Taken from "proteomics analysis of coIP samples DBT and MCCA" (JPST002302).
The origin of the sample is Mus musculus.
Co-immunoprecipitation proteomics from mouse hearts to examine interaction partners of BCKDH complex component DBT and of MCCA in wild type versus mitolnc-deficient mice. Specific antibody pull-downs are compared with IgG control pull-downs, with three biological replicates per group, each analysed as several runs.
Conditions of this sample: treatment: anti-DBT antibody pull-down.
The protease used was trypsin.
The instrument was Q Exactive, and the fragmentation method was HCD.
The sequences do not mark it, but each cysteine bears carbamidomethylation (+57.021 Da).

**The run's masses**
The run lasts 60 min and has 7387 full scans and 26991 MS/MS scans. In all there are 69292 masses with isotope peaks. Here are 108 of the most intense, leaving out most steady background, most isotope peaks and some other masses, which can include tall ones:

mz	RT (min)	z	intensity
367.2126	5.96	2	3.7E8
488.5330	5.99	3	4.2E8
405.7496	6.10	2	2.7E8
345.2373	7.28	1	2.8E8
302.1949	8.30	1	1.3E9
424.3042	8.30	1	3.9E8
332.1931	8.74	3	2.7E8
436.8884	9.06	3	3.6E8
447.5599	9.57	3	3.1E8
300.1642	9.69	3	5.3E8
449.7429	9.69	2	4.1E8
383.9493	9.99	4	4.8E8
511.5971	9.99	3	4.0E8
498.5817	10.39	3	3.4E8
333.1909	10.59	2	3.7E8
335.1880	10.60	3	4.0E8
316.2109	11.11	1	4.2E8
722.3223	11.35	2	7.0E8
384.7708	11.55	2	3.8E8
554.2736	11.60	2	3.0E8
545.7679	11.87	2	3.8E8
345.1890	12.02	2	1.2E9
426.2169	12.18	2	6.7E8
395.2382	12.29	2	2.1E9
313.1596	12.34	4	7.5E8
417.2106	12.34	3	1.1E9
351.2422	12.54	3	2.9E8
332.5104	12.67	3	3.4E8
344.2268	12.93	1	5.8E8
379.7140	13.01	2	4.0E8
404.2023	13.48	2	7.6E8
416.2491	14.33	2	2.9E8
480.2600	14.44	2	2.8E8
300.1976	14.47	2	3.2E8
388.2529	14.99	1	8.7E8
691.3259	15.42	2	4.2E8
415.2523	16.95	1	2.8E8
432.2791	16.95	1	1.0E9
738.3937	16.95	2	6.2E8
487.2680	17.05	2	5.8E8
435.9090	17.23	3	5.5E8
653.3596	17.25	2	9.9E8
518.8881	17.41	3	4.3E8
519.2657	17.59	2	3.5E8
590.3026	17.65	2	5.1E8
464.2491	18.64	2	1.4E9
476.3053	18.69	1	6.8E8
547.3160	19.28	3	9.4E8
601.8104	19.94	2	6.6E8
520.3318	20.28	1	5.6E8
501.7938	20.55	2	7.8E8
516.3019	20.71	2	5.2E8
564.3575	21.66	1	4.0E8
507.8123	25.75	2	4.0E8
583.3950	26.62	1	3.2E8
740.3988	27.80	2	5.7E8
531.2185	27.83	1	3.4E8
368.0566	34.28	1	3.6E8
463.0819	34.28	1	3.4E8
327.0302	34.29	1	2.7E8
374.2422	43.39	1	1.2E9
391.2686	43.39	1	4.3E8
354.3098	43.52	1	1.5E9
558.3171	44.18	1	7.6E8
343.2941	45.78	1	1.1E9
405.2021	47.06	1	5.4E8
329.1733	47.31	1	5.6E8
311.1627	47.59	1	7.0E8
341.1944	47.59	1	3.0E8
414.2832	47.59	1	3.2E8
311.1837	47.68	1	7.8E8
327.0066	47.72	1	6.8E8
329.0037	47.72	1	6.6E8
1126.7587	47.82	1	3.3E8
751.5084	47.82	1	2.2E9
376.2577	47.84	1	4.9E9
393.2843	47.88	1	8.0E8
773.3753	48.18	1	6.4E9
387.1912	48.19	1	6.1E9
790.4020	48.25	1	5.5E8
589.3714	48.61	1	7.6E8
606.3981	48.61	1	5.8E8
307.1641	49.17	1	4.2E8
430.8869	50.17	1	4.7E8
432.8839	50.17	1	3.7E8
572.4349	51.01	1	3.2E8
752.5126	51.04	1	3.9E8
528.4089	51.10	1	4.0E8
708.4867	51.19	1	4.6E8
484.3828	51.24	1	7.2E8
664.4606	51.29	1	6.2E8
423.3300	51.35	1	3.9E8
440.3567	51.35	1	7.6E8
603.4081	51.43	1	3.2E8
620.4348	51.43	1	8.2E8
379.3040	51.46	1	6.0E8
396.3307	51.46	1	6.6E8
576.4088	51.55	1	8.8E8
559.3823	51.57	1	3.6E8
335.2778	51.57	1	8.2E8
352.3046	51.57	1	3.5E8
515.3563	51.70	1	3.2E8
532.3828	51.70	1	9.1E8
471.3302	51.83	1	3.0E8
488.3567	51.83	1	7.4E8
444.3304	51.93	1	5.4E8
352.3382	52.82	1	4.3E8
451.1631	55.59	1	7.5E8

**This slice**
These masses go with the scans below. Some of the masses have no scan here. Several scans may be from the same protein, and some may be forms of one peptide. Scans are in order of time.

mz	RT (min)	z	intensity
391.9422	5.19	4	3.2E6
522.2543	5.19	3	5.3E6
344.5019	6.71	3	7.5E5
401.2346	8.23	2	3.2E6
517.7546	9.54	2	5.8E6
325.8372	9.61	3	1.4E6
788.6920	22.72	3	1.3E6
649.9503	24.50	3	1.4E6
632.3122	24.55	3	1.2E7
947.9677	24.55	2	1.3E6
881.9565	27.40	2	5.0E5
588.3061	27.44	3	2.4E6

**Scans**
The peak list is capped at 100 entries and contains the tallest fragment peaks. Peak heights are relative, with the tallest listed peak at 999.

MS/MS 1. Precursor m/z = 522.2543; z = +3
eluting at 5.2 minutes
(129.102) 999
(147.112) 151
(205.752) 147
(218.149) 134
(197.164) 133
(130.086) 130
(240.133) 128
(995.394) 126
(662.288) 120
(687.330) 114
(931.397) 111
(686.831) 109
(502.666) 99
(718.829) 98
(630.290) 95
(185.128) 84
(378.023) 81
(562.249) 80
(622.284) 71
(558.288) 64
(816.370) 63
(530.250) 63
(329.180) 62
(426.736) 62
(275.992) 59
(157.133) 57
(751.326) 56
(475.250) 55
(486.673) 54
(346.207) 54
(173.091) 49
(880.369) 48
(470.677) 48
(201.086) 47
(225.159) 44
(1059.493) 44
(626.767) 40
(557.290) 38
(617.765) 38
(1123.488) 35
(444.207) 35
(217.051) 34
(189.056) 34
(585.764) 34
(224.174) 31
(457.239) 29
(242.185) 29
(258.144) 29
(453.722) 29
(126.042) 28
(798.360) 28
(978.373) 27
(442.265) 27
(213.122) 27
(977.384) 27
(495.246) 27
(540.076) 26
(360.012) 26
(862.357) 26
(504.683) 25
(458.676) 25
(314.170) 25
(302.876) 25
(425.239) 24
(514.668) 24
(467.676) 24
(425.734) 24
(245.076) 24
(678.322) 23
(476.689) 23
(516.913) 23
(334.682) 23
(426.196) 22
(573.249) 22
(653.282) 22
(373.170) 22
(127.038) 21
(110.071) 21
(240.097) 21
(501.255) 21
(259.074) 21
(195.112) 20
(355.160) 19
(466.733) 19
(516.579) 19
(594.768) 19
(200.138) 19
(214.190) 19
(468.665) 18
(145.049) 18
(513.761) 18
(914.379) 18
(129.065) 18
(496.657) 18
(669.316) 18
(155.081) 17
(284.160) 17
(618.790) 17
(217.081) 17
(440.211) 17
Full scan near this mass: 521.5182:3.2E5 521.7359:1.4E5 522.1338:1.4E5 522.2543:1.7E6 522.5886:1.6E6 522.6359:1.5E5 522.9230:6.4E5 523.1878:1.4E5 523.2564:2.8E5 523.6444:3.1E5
Ion assignments: 129.102 (y1-H2O+), 130.086 (y1-NH3+), 147.112 (y1+), 200.138 (y2-H2O+), 213.122 (b4-NH3++), 214.190 (a2+), 218.149 (y2+), 224.174 (b2-H2O+), 225.159 (b2-NH3+), 242.185 (b2+), 314.170 (internal-LAE), 329.180 (y3-NH3+), 334.682 (b6-NH3++), 346.207 (y3+), 355.160 (internal-EKD-H2O), 373.170 (internal-EKD), 425.239 (b4-NH3+), 442.265 (b4+), 444.207 (internal-AEKD), 457.239 (y4-H2O+), 475.250 (y4+), 516.579 (precursor-NH3+++), 516.913 (precursor-NH3+++ M+1), 530.250 (y9-CH4SO++), 558.288 (y5-CH4SO+), 562.249 (y9++), 594.768 (y10-CH4SO++), 617.765 (y10-H2O++), 622.284 (y5+), 626.767 (y10++), 630.290 (y11-CH4SO++), 653.282 (y11-H2O++), 662.288 (y11++), 686.831 (y12-CH4SO++), 687.330 (y6-CH4SO+), 718.829 (y12++), 751.326 (y6+), 816.370 (y7-CH4SO+), 862.357 (y7-H2O+), 880.369 (y7+), 931.397 (y8-CH4SO+), 977.384 (y8-H2O+), 978.373 (y8-NH3+), 995.394 (y8+), 1059.493 (y9-CH4SO+), 1123.488 (y9+)
Proposed peptide: KLAEKDEEM(ox)EQAK (confidence 0.99)
From: Myosin-6 (Myh6, Q02566) (or a close relative)

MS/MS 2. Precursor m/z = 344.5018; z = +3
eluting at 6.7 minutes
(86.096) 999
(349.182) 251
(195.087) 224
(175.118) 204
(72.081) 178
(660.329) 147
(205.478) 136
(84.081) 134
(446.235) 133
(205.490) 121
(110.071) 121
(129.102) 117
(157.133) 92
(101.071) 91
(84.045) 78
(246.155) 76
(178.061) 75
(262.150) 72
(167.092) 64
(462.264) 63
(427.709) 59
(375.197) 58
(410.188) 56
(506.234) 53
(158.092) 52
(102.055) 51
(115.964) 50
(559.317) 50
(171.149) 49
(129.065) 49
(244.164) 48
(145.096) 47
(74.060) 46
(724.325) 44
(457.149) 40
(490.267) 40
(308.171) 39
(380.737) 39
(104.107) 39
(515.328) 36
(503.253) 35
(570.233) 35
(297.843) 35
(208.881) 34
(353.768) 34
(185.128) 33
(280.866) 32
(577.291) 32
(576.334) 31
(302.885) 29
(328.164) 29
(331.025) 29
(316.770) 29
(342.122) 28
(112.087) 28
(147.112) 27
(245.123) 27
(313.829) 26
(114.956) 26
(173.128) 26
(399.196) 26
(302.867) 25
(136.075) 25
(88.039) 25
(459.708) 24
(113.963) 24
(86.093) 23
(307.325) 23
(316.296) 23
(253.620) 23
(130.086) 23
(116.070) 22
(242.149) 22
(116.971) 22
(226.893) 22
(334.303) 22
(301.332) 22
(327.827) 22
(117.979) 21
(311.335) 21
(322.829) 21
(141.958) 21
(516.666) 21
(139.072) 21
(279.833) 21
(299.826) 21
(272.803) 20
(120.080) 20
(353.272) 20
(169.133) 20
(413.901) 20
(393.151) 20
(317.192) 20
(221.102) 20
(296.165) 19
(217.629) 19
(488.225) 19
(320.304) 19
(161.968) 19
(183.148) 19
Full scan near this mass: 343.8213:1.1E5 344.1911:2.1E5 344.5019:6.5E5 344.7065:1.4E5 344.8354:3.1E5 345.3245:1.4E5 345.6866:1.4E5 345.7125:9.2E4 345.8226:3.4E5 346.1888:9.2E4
Ion assignments: 86.096 (imm. L/I), 88.039 (imm. D), 110.071 (imm. H), 112.087 (imm. R-NH3), 158.092 (y1-NH3+), 175.118 (y1+), 245.123 (y2-NH3+), 262.150 (y2+), 308.171 (b3+), 342.122 (internal-GHM(ox)), 349.182 (y3+), 427.709 (y8-CH4SO++), 457.149 (internal-GHM(ox)D), 459.708 (y8++), 462.264 (y4+), 506.234 (b5-CH4SO+), 570.233 (b5+), 577.291 (y5+), 660.329 (y6-CH4SO+), 724.325 (y6+)
Proposed peptide: LGHM(ox)DLSSR (confidence 0.99)
From: Leucyl-cystinyl aminopeptidase (Lnpep, Q8C129)

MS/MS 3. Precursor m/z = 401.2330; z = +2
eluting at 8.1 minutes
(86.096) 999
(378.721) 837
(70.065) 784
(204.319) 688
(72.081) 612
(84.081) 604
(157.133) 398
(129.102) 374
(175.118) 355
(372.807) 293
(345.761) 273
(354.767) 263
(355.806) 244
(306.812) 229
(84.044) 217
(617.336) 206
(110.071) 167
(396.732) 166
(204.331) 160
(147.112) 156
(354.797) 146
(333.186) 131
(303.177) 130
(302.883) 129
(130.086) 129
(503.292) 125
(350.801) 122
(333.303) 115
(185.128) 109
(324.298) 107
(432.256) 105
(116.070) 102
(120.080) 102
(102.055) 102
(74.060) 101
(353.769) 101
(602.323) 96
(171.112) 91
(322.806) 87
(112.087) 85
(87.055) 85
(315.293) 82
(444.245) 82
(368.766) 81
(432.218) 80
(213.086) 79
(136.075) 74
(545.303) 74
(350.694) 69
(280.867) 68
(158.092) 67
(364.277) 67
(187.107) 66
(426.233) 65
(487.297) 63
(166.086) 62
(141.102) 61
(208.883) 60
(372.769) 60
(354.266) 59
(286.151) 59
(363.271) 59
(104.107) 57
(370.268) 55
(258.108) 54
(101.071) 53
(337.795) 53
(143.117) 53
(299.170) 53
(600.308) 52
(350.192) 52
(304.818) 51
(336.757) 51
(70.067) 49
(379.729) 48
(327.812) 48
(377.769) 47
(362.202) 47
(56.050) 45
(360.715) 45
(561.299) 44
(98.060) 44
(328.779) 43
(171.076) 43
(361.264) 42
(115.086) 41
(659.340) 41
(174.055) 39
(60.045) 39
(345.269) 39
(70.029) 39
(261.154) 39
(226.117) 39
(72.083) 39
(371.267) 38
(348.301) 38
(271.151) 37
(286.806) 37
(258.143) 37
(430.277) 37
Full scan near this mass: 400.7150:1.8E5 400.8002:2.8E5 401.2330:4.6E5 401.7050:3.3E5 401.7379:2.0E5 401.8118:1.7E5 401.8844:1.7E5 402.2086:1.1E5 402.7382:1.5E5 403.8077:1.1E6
Ion assignments: 60.045 (imm. S), 86.096 (imm. L/I), 87.055 (imm. N), 112.087 (imm. R-NH3), 157.133 (a2+), 158.092 (y1-NH3+), 175.118 (y1+), 185.128 (b2+), 299.170 (b3+), 333.186 (y3+), 503.292 (y5+), 600.308 (y6-NH3+), 617.336 (y6+)
Proposed peptide: IANGIASR (confidence 0.85)
From: DDB1- and CUL4-associated factor 1 (Dcaf1, Q80TR8)

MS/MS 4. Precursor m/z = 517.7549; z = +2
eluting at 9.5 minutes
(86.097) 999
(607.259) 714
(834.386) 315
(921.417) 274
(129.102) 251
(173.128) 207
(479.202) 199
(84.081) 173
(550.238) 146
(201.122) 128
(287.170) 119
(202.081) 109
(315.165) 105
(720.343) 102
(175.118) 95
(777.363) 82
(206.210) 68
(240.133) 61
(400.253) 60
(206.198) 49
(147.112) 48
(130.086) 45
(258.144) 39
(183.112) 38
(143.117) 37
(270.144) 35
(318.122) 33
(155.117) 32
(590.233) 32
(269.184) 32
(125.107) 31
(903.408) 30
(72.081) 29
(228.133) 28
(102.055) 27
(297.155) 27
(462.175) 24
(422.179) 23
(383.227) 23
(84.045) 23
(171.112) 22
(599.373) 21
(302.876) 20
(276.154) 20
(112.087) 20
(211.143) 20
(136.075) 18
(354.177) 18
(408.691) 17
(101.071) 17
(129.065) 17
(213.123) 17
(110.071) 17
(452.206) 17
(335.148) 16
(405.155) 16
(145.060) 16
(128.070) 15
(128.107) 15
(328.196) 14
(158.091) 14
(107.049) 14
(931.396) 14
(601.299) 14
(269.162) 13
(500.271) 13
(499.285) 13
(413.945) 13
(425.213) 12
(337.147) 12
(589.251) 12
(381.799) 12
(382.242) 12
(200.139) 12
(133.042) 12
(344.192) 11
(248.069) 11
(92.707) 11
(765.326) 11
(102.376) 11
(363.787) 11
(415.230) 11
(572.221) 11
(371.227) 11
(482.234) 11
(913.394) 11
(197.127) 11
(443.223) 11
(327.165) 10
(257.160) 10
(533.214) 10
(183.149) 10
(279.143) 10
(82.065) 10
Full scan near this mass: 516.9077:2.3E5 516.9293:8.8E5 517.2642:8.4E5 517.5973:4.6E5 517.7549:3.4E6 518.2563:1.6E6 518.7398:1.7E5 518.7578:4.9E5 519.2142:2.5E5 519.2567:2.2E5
Ion assignments: 86.097 (imm. L/I), 101.071 (internal-GA-CO), 112.087 (imm. R-NH3), 129.065 (internal-GA), 133.042 (imm. C(cam)), 143.117 (internal-GL-CO), 145.060 (internal-SG), 158.091 (y1-NH3+), 171.112 (internal-GL), 173.128 (a2+), 175.118 (y1+), 183.112 (b2-H2O+), 201.122 (b2+), 202.081 (internal-SGG), 228.133 (internal-GGL), 240.133 (b3-H2O+), 248.069 (internal-SC), 258.144 (b3+), 287.170 (a4+), 297.155 (b4-H2O+), 315.165 (b4+), 318.122 (y2-NH3+), 335.148 (y2+), 405.155 (y3-NH3+), 408.691 (y9-H2O++), 422.179 (y3+), 452.206 (y10-H2O++), 462.175 (y4-NH3+), 479.202 (y4+), 533.214 (y5-NH3+), 550.238 (y5+), 589.251 (y6-H2O+), 590.233 (y6-NH3+), 607.259 (y6+), 720.343 (y7+), 777.363 (y8+), 834.386 (y9+), 903.408 (y10-H2O+), 921.417 (y10+)
Proposed peptide: LSGGLGAGSCR (confidence 0.99)
From: Keratin, type I cytoskeletal 17 (KRT17, Q04695, Homo sapiens) (or a close relative), a common contaminant

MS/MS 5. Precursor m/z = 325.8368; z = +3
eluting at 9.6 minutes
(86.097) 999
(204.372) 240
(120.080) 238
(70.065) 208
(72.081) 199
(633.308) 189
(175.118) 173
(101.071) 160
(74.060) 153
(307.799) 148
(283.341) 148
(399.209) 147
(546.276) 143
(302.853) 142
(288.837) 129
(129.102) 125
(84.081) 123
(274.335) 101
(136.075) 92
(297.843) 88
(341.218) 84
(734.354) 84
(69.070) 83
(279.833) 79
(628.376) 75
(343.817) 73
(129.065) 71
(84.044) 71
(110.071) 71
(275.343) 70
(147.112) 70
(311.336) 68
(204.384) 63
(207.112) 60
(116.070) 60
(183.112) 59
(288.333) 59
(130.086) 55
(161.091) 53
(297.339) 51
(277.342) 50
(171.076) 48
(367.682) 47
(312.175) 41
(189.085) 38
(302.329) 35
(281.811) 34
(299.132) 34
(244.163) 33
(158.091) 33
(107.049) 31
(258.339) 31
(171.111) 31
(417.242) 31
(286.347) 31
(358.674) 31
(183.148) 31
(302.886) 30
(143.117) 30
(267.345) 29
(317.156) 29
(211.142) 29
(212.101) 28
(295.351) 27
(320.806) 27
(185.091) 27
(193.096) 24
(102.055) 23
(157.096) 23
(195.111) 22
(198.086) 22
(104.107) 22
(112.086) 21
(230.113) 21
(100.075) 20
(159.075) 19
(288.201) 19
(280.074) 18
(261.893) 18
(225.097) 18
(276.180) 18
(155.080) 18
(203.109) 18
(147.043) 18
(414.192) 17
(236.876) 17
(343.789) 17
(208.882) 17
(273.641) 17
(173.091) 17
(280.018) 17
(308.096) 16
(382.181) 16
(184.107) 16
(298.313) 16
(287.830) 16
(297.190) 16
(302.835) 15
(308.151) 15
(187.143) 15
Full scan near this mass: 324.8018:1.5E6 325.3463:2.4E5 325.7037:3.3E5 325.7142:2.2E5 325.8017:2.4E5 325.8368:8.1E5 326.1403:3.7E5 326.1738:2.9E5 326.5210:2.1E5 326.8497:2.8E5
Ion assignments: 74.060 (imm. T), 86.097 (imm. L/I), 110.071 (imm. H), 112.086 (imm. R-NH3), 120.080 (imm. F), 143.117 (a2+), 158.091 (y1-NH3+), 171.111 (b2+), 175.118 (y1+), 212.101 (internal-GAT-H2O), 230.113 (internal-GAT), 273.641 (y4++), 308.151 (y5-H2O++), 312.175 (y2+), 317.156 (y5++), 358.674 (y6-H2O++), 367.682 (y6++), 382.181 (y3-NH3+), 399.209 (y3+), 546.276 (y4+), 633.308 (y5+), 734.354 (y6+)
Proposed peptide: IGATSFSHR (confidence 0.99)
From: LIM domain only 7 (Lmo7, A0AAQ4VMW3)

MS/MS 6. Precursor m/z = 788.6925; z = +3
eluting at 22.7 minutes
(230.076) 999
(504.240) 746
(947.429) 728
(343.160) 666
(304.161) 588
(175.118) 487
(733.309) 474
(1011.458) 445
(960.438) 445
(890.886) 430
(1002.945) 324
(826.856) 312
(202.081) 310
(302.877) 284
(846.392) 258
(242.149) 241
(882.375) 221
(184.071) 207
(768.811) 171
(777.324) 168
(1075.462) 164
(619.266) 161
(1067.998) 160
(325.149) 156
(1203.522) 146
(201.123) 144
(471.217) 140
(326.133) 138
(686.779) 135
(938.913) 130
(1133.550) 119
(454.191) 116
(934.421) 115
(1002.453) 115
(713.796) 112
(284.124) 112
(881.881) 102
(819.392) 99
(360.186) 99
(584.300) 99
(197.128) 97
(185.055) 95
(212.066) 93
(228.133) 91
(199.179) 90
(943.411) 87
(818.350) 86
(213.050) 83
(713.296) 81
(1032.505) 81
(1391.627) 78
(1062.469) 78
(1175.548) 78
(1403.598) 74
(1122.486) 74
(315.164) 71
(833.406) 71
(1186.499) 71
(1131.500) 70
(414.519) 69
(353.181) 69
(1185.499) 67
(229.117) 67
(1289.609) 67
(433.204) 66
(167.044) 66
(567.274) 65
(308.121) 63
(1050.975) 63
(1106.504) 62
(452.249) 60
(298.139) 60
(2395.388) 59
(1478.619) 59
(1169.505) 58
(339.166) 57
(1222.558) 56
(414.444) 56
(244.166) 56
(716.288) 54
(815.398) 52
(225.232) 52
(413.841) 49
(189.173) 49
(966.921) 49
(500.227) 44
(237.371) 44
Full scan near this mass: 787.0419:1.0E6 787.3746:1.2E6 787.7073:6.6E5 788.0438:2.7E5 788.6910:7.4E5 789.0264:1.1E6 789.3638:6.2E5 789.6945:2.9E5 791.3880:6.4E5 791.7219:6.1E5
Ion assignments: 175.118 (y1+), 201.123 (internal-DL-CO), 202.081 (a2+), 212.066 (b2-H2O+), 213.050 (b2-NH3+), 228.133 (internal-QV), 229.117 (internal-DL), 230.076 (b2+), 242.149 (internal-LQ), 304.161 (y2+), 315.164 (a3+), 325.149 (b3-H2O+), 326.133 (b3-NH3+), 343.160 (b3+), 433.204 (y3+), 454.191 (b4-NH3+), 471.217 (b4+), 504.240 (y4+), 567.274 (b5-NH3+), 584.300 (b5+), 619.266 (y5+), 713.296 (y12++), 713.796 (y12++ M+1), 716.288 (y6-NH3+), 733.309 (y6+), 768.811 (y13-NH3++), 777.324 (y13++), 818.350 (y14-NH3++), 826.856 (y14++), 846.392 (y7+), 881.881 (y15-H2O++), 882.375 (y15-NH3++), 890.886 (y15++), 938.913 (y16-NH3++), 943.411 (y8-NH3+), 947.429 (y16++), 960.438 (y8+), 1002.453 (y17-H2O++), 1002.945 (y17-NH3++), 1011.458 (y17++), 1067.998 (y18++), 1075.462 (y9+), 1185.499 (y10-H2O+), 1186.499 (y10-NH3+), 1203.522 (y10+), 1289.609 (b11+)
Proposed peptide: NDLQLQVQAEQDNLNDAEER and a sodium ion in place of a proton (+21.982 Da), position not fixed by the fragments (confidence 0.90)
From: Myosin-6 (Myh6, Q02566)

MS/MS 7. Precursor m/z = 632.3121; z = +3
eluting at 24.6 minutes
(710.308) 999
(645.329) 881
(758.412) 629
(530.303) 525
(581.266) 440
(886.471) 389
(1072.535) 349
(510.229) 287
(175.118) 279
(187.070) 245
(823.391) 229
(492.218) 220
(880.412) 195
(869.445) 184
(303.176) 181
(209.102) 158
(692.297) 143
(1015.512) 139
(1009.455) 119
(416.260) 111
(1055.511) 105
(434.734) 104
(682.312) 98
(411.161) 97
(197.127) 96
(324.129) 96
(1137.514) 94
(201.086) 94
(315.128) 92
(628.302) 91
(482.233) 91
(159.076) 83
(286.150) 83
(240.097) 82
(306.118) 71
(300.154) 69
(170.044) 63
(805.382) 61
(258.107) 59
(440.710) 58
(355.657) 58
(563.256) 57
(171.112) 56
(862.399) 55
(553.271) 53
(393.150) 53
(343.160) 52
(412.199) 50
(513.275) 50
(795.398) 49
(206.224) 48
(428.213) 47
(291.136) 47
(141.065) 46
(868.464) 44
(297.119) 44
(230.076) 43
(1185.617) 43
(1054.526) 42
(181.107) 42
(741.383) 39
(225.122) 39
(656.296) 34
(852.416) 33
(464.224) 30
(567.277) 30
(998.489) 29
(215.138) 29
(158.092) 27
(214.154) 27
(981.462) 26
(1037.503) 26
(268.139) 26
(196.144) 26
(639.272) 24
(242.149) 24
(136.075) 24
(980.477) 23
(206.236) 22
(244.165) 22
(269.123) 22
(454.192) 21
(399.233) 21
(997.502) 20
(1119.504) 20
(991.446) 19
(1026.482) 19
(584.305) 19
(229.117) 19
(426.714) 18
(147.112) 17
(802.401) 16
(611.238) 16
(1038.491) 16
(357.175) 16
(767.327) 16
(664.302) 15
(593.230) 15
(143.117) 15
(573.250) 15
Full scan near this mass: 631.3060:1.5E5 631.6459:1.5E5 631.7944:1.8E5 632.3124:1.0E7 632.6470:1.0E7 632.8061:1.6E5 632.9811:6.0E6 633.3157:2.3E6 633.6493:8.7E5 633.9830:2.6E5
Ion assignments: 143.117 (internal-VA-CO), 158.092 (y1-NH3+), 159.076 (internal-AD-CO), 171.112 (internal-VA), 175.118 (y1+), 181.107 (a2+), 187.070 (internal-AD), 201.086 (internal-AE), 209.102 (b2+), 214.154 (internal-QI-CO), 229.117 (internal-ID), 230.076 (internal-DN), 240.097 (internal-EQ-H2O), 242.149 (internal-QI), 258.107 (internal-EQ), 286.150 (y2-NH3+), 291.136 (b6++), 297.119 (internal-GEQ-H2O), 300.154 (internal-VAE), 303.176 (y2+), 306.118 (b3-H2O+), 315.128 (internal-GEQ), 324.129 (b3+), 343.160 (internal-IDN), 355.657 (b7++), 357.175 (internal-QID), 393.150 (b4-H2O+), 399.233 (y3-NH3+), 411.161 (b4+), 412.199 (b8++), 416.260 (y3+), 428.213 (internal-LGEQ), 434.734 (y7-H2O++), 440.710 (b9++), 482.233 (a5+), 492.218 (b5-H2O+), 510.229 (b5+), 513.275 (y4-NH3+), 530.303 (y4+), 553.271 (a6+), 563.256 (b6-H2O+), 581.266 (b6+), 584.305 (y10-H2O++), 628.302 (y5-NH3+), 645.329 (y5+), 682.312 (a7+), 692.297 (b7-H2O+), 710.308 (b7+), 741.383 (y6-NH3+), 758.412 (y6+), 795.398 (a8+), 805.382 (b8-H2O+), 823.391 (b8+), 852.416 (a9+), 862.399 (b9-H2O+), 868.464 (y7-H2O+), 869.445 (y7-NH3+), 880.412 (b9+), 886.471 (y7+), 981.462 (a10+), 991.446 (b10-H2O+), 997.502 (y8-H2O+), 998.489 (y8-NH3+), 1009.455 (b10+), 1015.512 (y8+), 1054.526 (y9-H2O+), 1055.511 (y9-NH3+), 1072.535 (y9+), 1119.504 (b11-H2O+), 1137.514 (b11+), 1185.617 (y10+)
Proposed peptide: HADSVAELGEQIDNLQR (confidence 0.99)
From: Myosin-6 (Myh6, Q02566) (or a close relative)

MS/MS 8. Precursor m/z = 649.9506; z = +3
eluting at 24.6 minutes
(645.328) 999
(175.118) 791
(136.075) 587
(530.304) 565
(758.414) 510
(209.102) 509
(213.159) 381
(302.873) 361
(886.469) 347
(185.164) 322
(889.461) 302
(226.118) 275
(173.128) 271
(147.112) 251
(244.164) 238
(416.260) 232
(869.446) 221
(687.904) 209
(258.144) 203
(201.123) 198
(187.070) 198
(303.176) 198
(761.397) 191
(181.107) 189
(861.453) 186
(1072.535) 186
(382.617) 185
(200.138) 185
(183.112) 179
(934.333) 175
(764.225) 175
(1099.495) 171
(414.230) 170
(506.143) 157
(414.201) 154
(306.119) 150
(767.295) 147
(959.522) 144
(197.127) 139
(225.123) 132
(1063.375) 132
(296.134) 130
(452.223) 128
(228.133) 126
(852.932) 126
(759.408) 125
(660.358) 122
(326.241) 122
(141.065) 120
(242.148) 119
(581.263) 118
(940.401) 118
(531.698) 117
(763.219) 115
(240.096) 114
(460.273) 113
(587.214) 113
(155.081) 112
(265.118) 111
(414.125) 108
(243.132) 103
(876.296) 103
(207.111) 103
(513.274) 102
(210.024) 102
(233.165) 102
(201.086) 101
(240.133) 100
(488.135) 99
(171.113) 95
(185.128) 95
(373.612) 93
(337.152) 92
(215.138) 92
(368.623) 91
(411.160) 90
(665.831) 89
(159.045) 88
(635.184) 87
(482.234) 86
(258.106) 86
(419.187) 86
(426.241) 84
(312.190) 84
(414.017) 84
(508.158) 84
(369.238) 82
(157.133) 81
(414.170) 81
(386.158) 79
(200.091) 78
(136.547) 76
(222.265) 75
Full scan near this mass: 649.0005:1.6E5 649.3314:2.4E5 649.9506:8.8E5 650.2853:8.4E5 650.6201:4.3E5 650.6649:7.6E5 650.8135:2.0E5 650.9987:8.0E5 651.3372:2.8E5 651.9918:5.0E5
Compared with scan 7, this peptide measures about 52.92 Da heavier. Recurring here: that scan's y1+, y2+, y3+, y4+, y5+, y6+, y7+ and y9+. Shifted by that mass: scan 7's b7+ to 763.219, b8+ to 876.296.
Ion assignments: 175.118 (y1+), 181.107 (a2+), 209.102 (b2+), 240.133 (internal-SVA-H2O), 258.144 (internal-SVA), 296.134 (a3+), 303.176 (y2+), 306.119 (b3-H2O+), 411.160 (b4+), 416.260 (y3+), 513.274 (y4-NH3+), 530.304 (y4+), 581.263 (b6+), 645.328 (y5+), 758.414 (y6+), 763.219 (b7+), 869.446 (y7-NH3+), 876.296 (b8+), 886.469 (y7+), 1072.535 (y9+)
Proposed peptide: HADSVAELGEQIDNLQR with an iron(III) ion in place of three protons (+52.911 Da) (unlocalised) (confidence 0.90)
From: Myosin-6 (Myh6, Q02566) (or a close relative)

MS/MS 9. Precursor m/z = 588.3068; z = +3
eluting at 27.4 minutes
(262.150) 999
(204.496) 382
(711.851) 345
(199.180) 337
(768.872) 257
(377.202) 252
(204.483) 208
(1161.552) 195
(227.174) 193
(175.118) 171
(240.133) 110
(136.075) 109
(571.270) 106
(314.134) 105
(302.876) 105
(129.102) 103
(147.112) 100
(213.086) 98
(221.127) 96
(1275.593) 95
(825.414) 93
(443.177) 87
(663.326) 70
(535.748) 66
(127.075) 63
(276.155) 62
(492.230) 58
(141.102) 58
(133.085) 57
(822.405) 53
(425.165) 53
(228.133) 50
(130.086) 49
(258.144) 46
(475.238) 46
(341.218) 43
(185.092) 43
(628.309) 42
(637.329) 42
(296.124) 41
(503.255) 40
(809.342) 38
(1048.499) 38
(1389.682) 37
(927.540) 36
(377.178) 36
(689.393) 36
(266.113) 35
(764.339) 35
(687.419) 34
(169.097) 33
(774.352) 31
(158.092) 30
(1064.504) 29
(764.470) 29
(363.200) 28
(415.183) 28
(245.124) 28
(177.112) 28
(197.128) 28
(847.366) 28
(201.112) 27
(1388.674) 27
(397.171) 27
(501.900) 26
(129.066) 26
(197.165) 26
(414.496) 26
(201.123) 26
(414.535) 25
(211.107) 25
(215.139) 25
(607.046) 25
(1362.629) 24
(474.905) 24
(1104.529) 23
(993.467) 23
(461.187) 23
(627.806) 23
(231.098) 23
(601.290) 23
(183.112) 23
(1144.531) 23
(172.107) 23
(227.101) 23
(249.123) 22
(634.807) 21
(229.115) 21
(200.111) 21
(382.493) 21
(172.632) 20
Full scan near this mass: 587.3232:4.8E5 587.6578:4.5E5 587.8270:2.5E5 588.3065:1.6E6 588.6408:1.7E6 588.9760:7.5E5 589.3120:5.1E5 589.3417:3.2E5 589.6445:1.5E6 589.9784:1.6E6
Ion assignments: 141.102 (internal-PA-CO), 158.092 (y1-NH3+), 169.097 (internal-PA), 175.118 (y1+), 199.180 (a2+), 201.123 (internal-ID-CO), 227.174 (b2+), 228.133 (internal-LN), 229.115 (internal-ID), 240.133 (internal-PAA), 245.124 (y2-NH3+), 262.150 (y2+), 341.218 (b3+), 377.178 (y3+), 474.905 (y13+++), 535.748 (y9++), 601.290 (internal-PAAIPE(na)), 627.806 (y11++), 637.329 (y5+), 663.326 (y12++), 711.851 (y13++), 768.872 (y14++), 822.405 (y7+), 825.414 (y15++)
Proposed peptide: ILNPAAIPEGQFIDSR plus a sodium ion in place of a proton (+21.982 Da), site not determined (confidence 0.90)
From: Myosin-6 (Myh6, Q02566) (or a close relative)

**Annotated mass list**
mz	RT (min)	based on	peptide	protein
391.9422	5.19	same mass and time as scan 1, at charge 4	KLAEKDEEM(ox)EQAK	Myh6 (or a close relative)
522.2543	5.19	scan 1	KLAEKDEEM(ox)EQAK	Myh6 (or a close relative)
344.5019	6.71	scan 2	LGHM(ox)DLSSR	Lnpep
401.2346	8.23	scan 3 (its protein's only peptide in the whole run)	IANGIASR	Dcaf1 (rests on one peptide)
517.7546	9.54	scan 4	LSGGLGAGSCR	KRT17 of Homo sapiens (or a close relative), a contaminant
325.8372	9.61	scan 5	IGATSFSHR	Lmo7
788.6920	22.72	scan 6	NDLQLQVQAEQDNLNDAEER and a sodium ion in place of a proton (+21.982 Da), position not fixed by the fragments	Myh6
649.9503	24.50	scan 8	HADSVAELGEQIDNLQR + an iron(III) ion in place of three protons (+52.911 Da) (site open)	Myh6 (or a close relative)
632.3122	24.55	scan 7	HADSVAELGEQIDNLQR	Myh6 (or a close relative)
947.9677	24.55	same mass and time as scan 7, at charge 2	HADSVAELGEQIDNLQR	Myh6 (or a close relative)
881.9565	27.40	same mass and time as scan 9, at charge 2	ILNPAAIPEGQFIDSR with a sodium ion in place of a proton (+21.982 Da); the site is not settled	Myh6 (or a close relative)
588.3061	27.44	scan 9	ILNPAAIPEGQFIDSR, carrying a sodium ion in place of a proton (+21.982 Da) at an undetermined site	Myh6 (or a close relative)

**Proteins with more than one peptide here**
- Scans 1, 6, 7, 8 and 9: 4 peptides of Myosin-6 (Myh6, Q02566). These scans cover residues 726-741, 887-906, 1198-1214 and 1577-1589 of its 1938 residues. 3 of the peptides could also come from a close relative.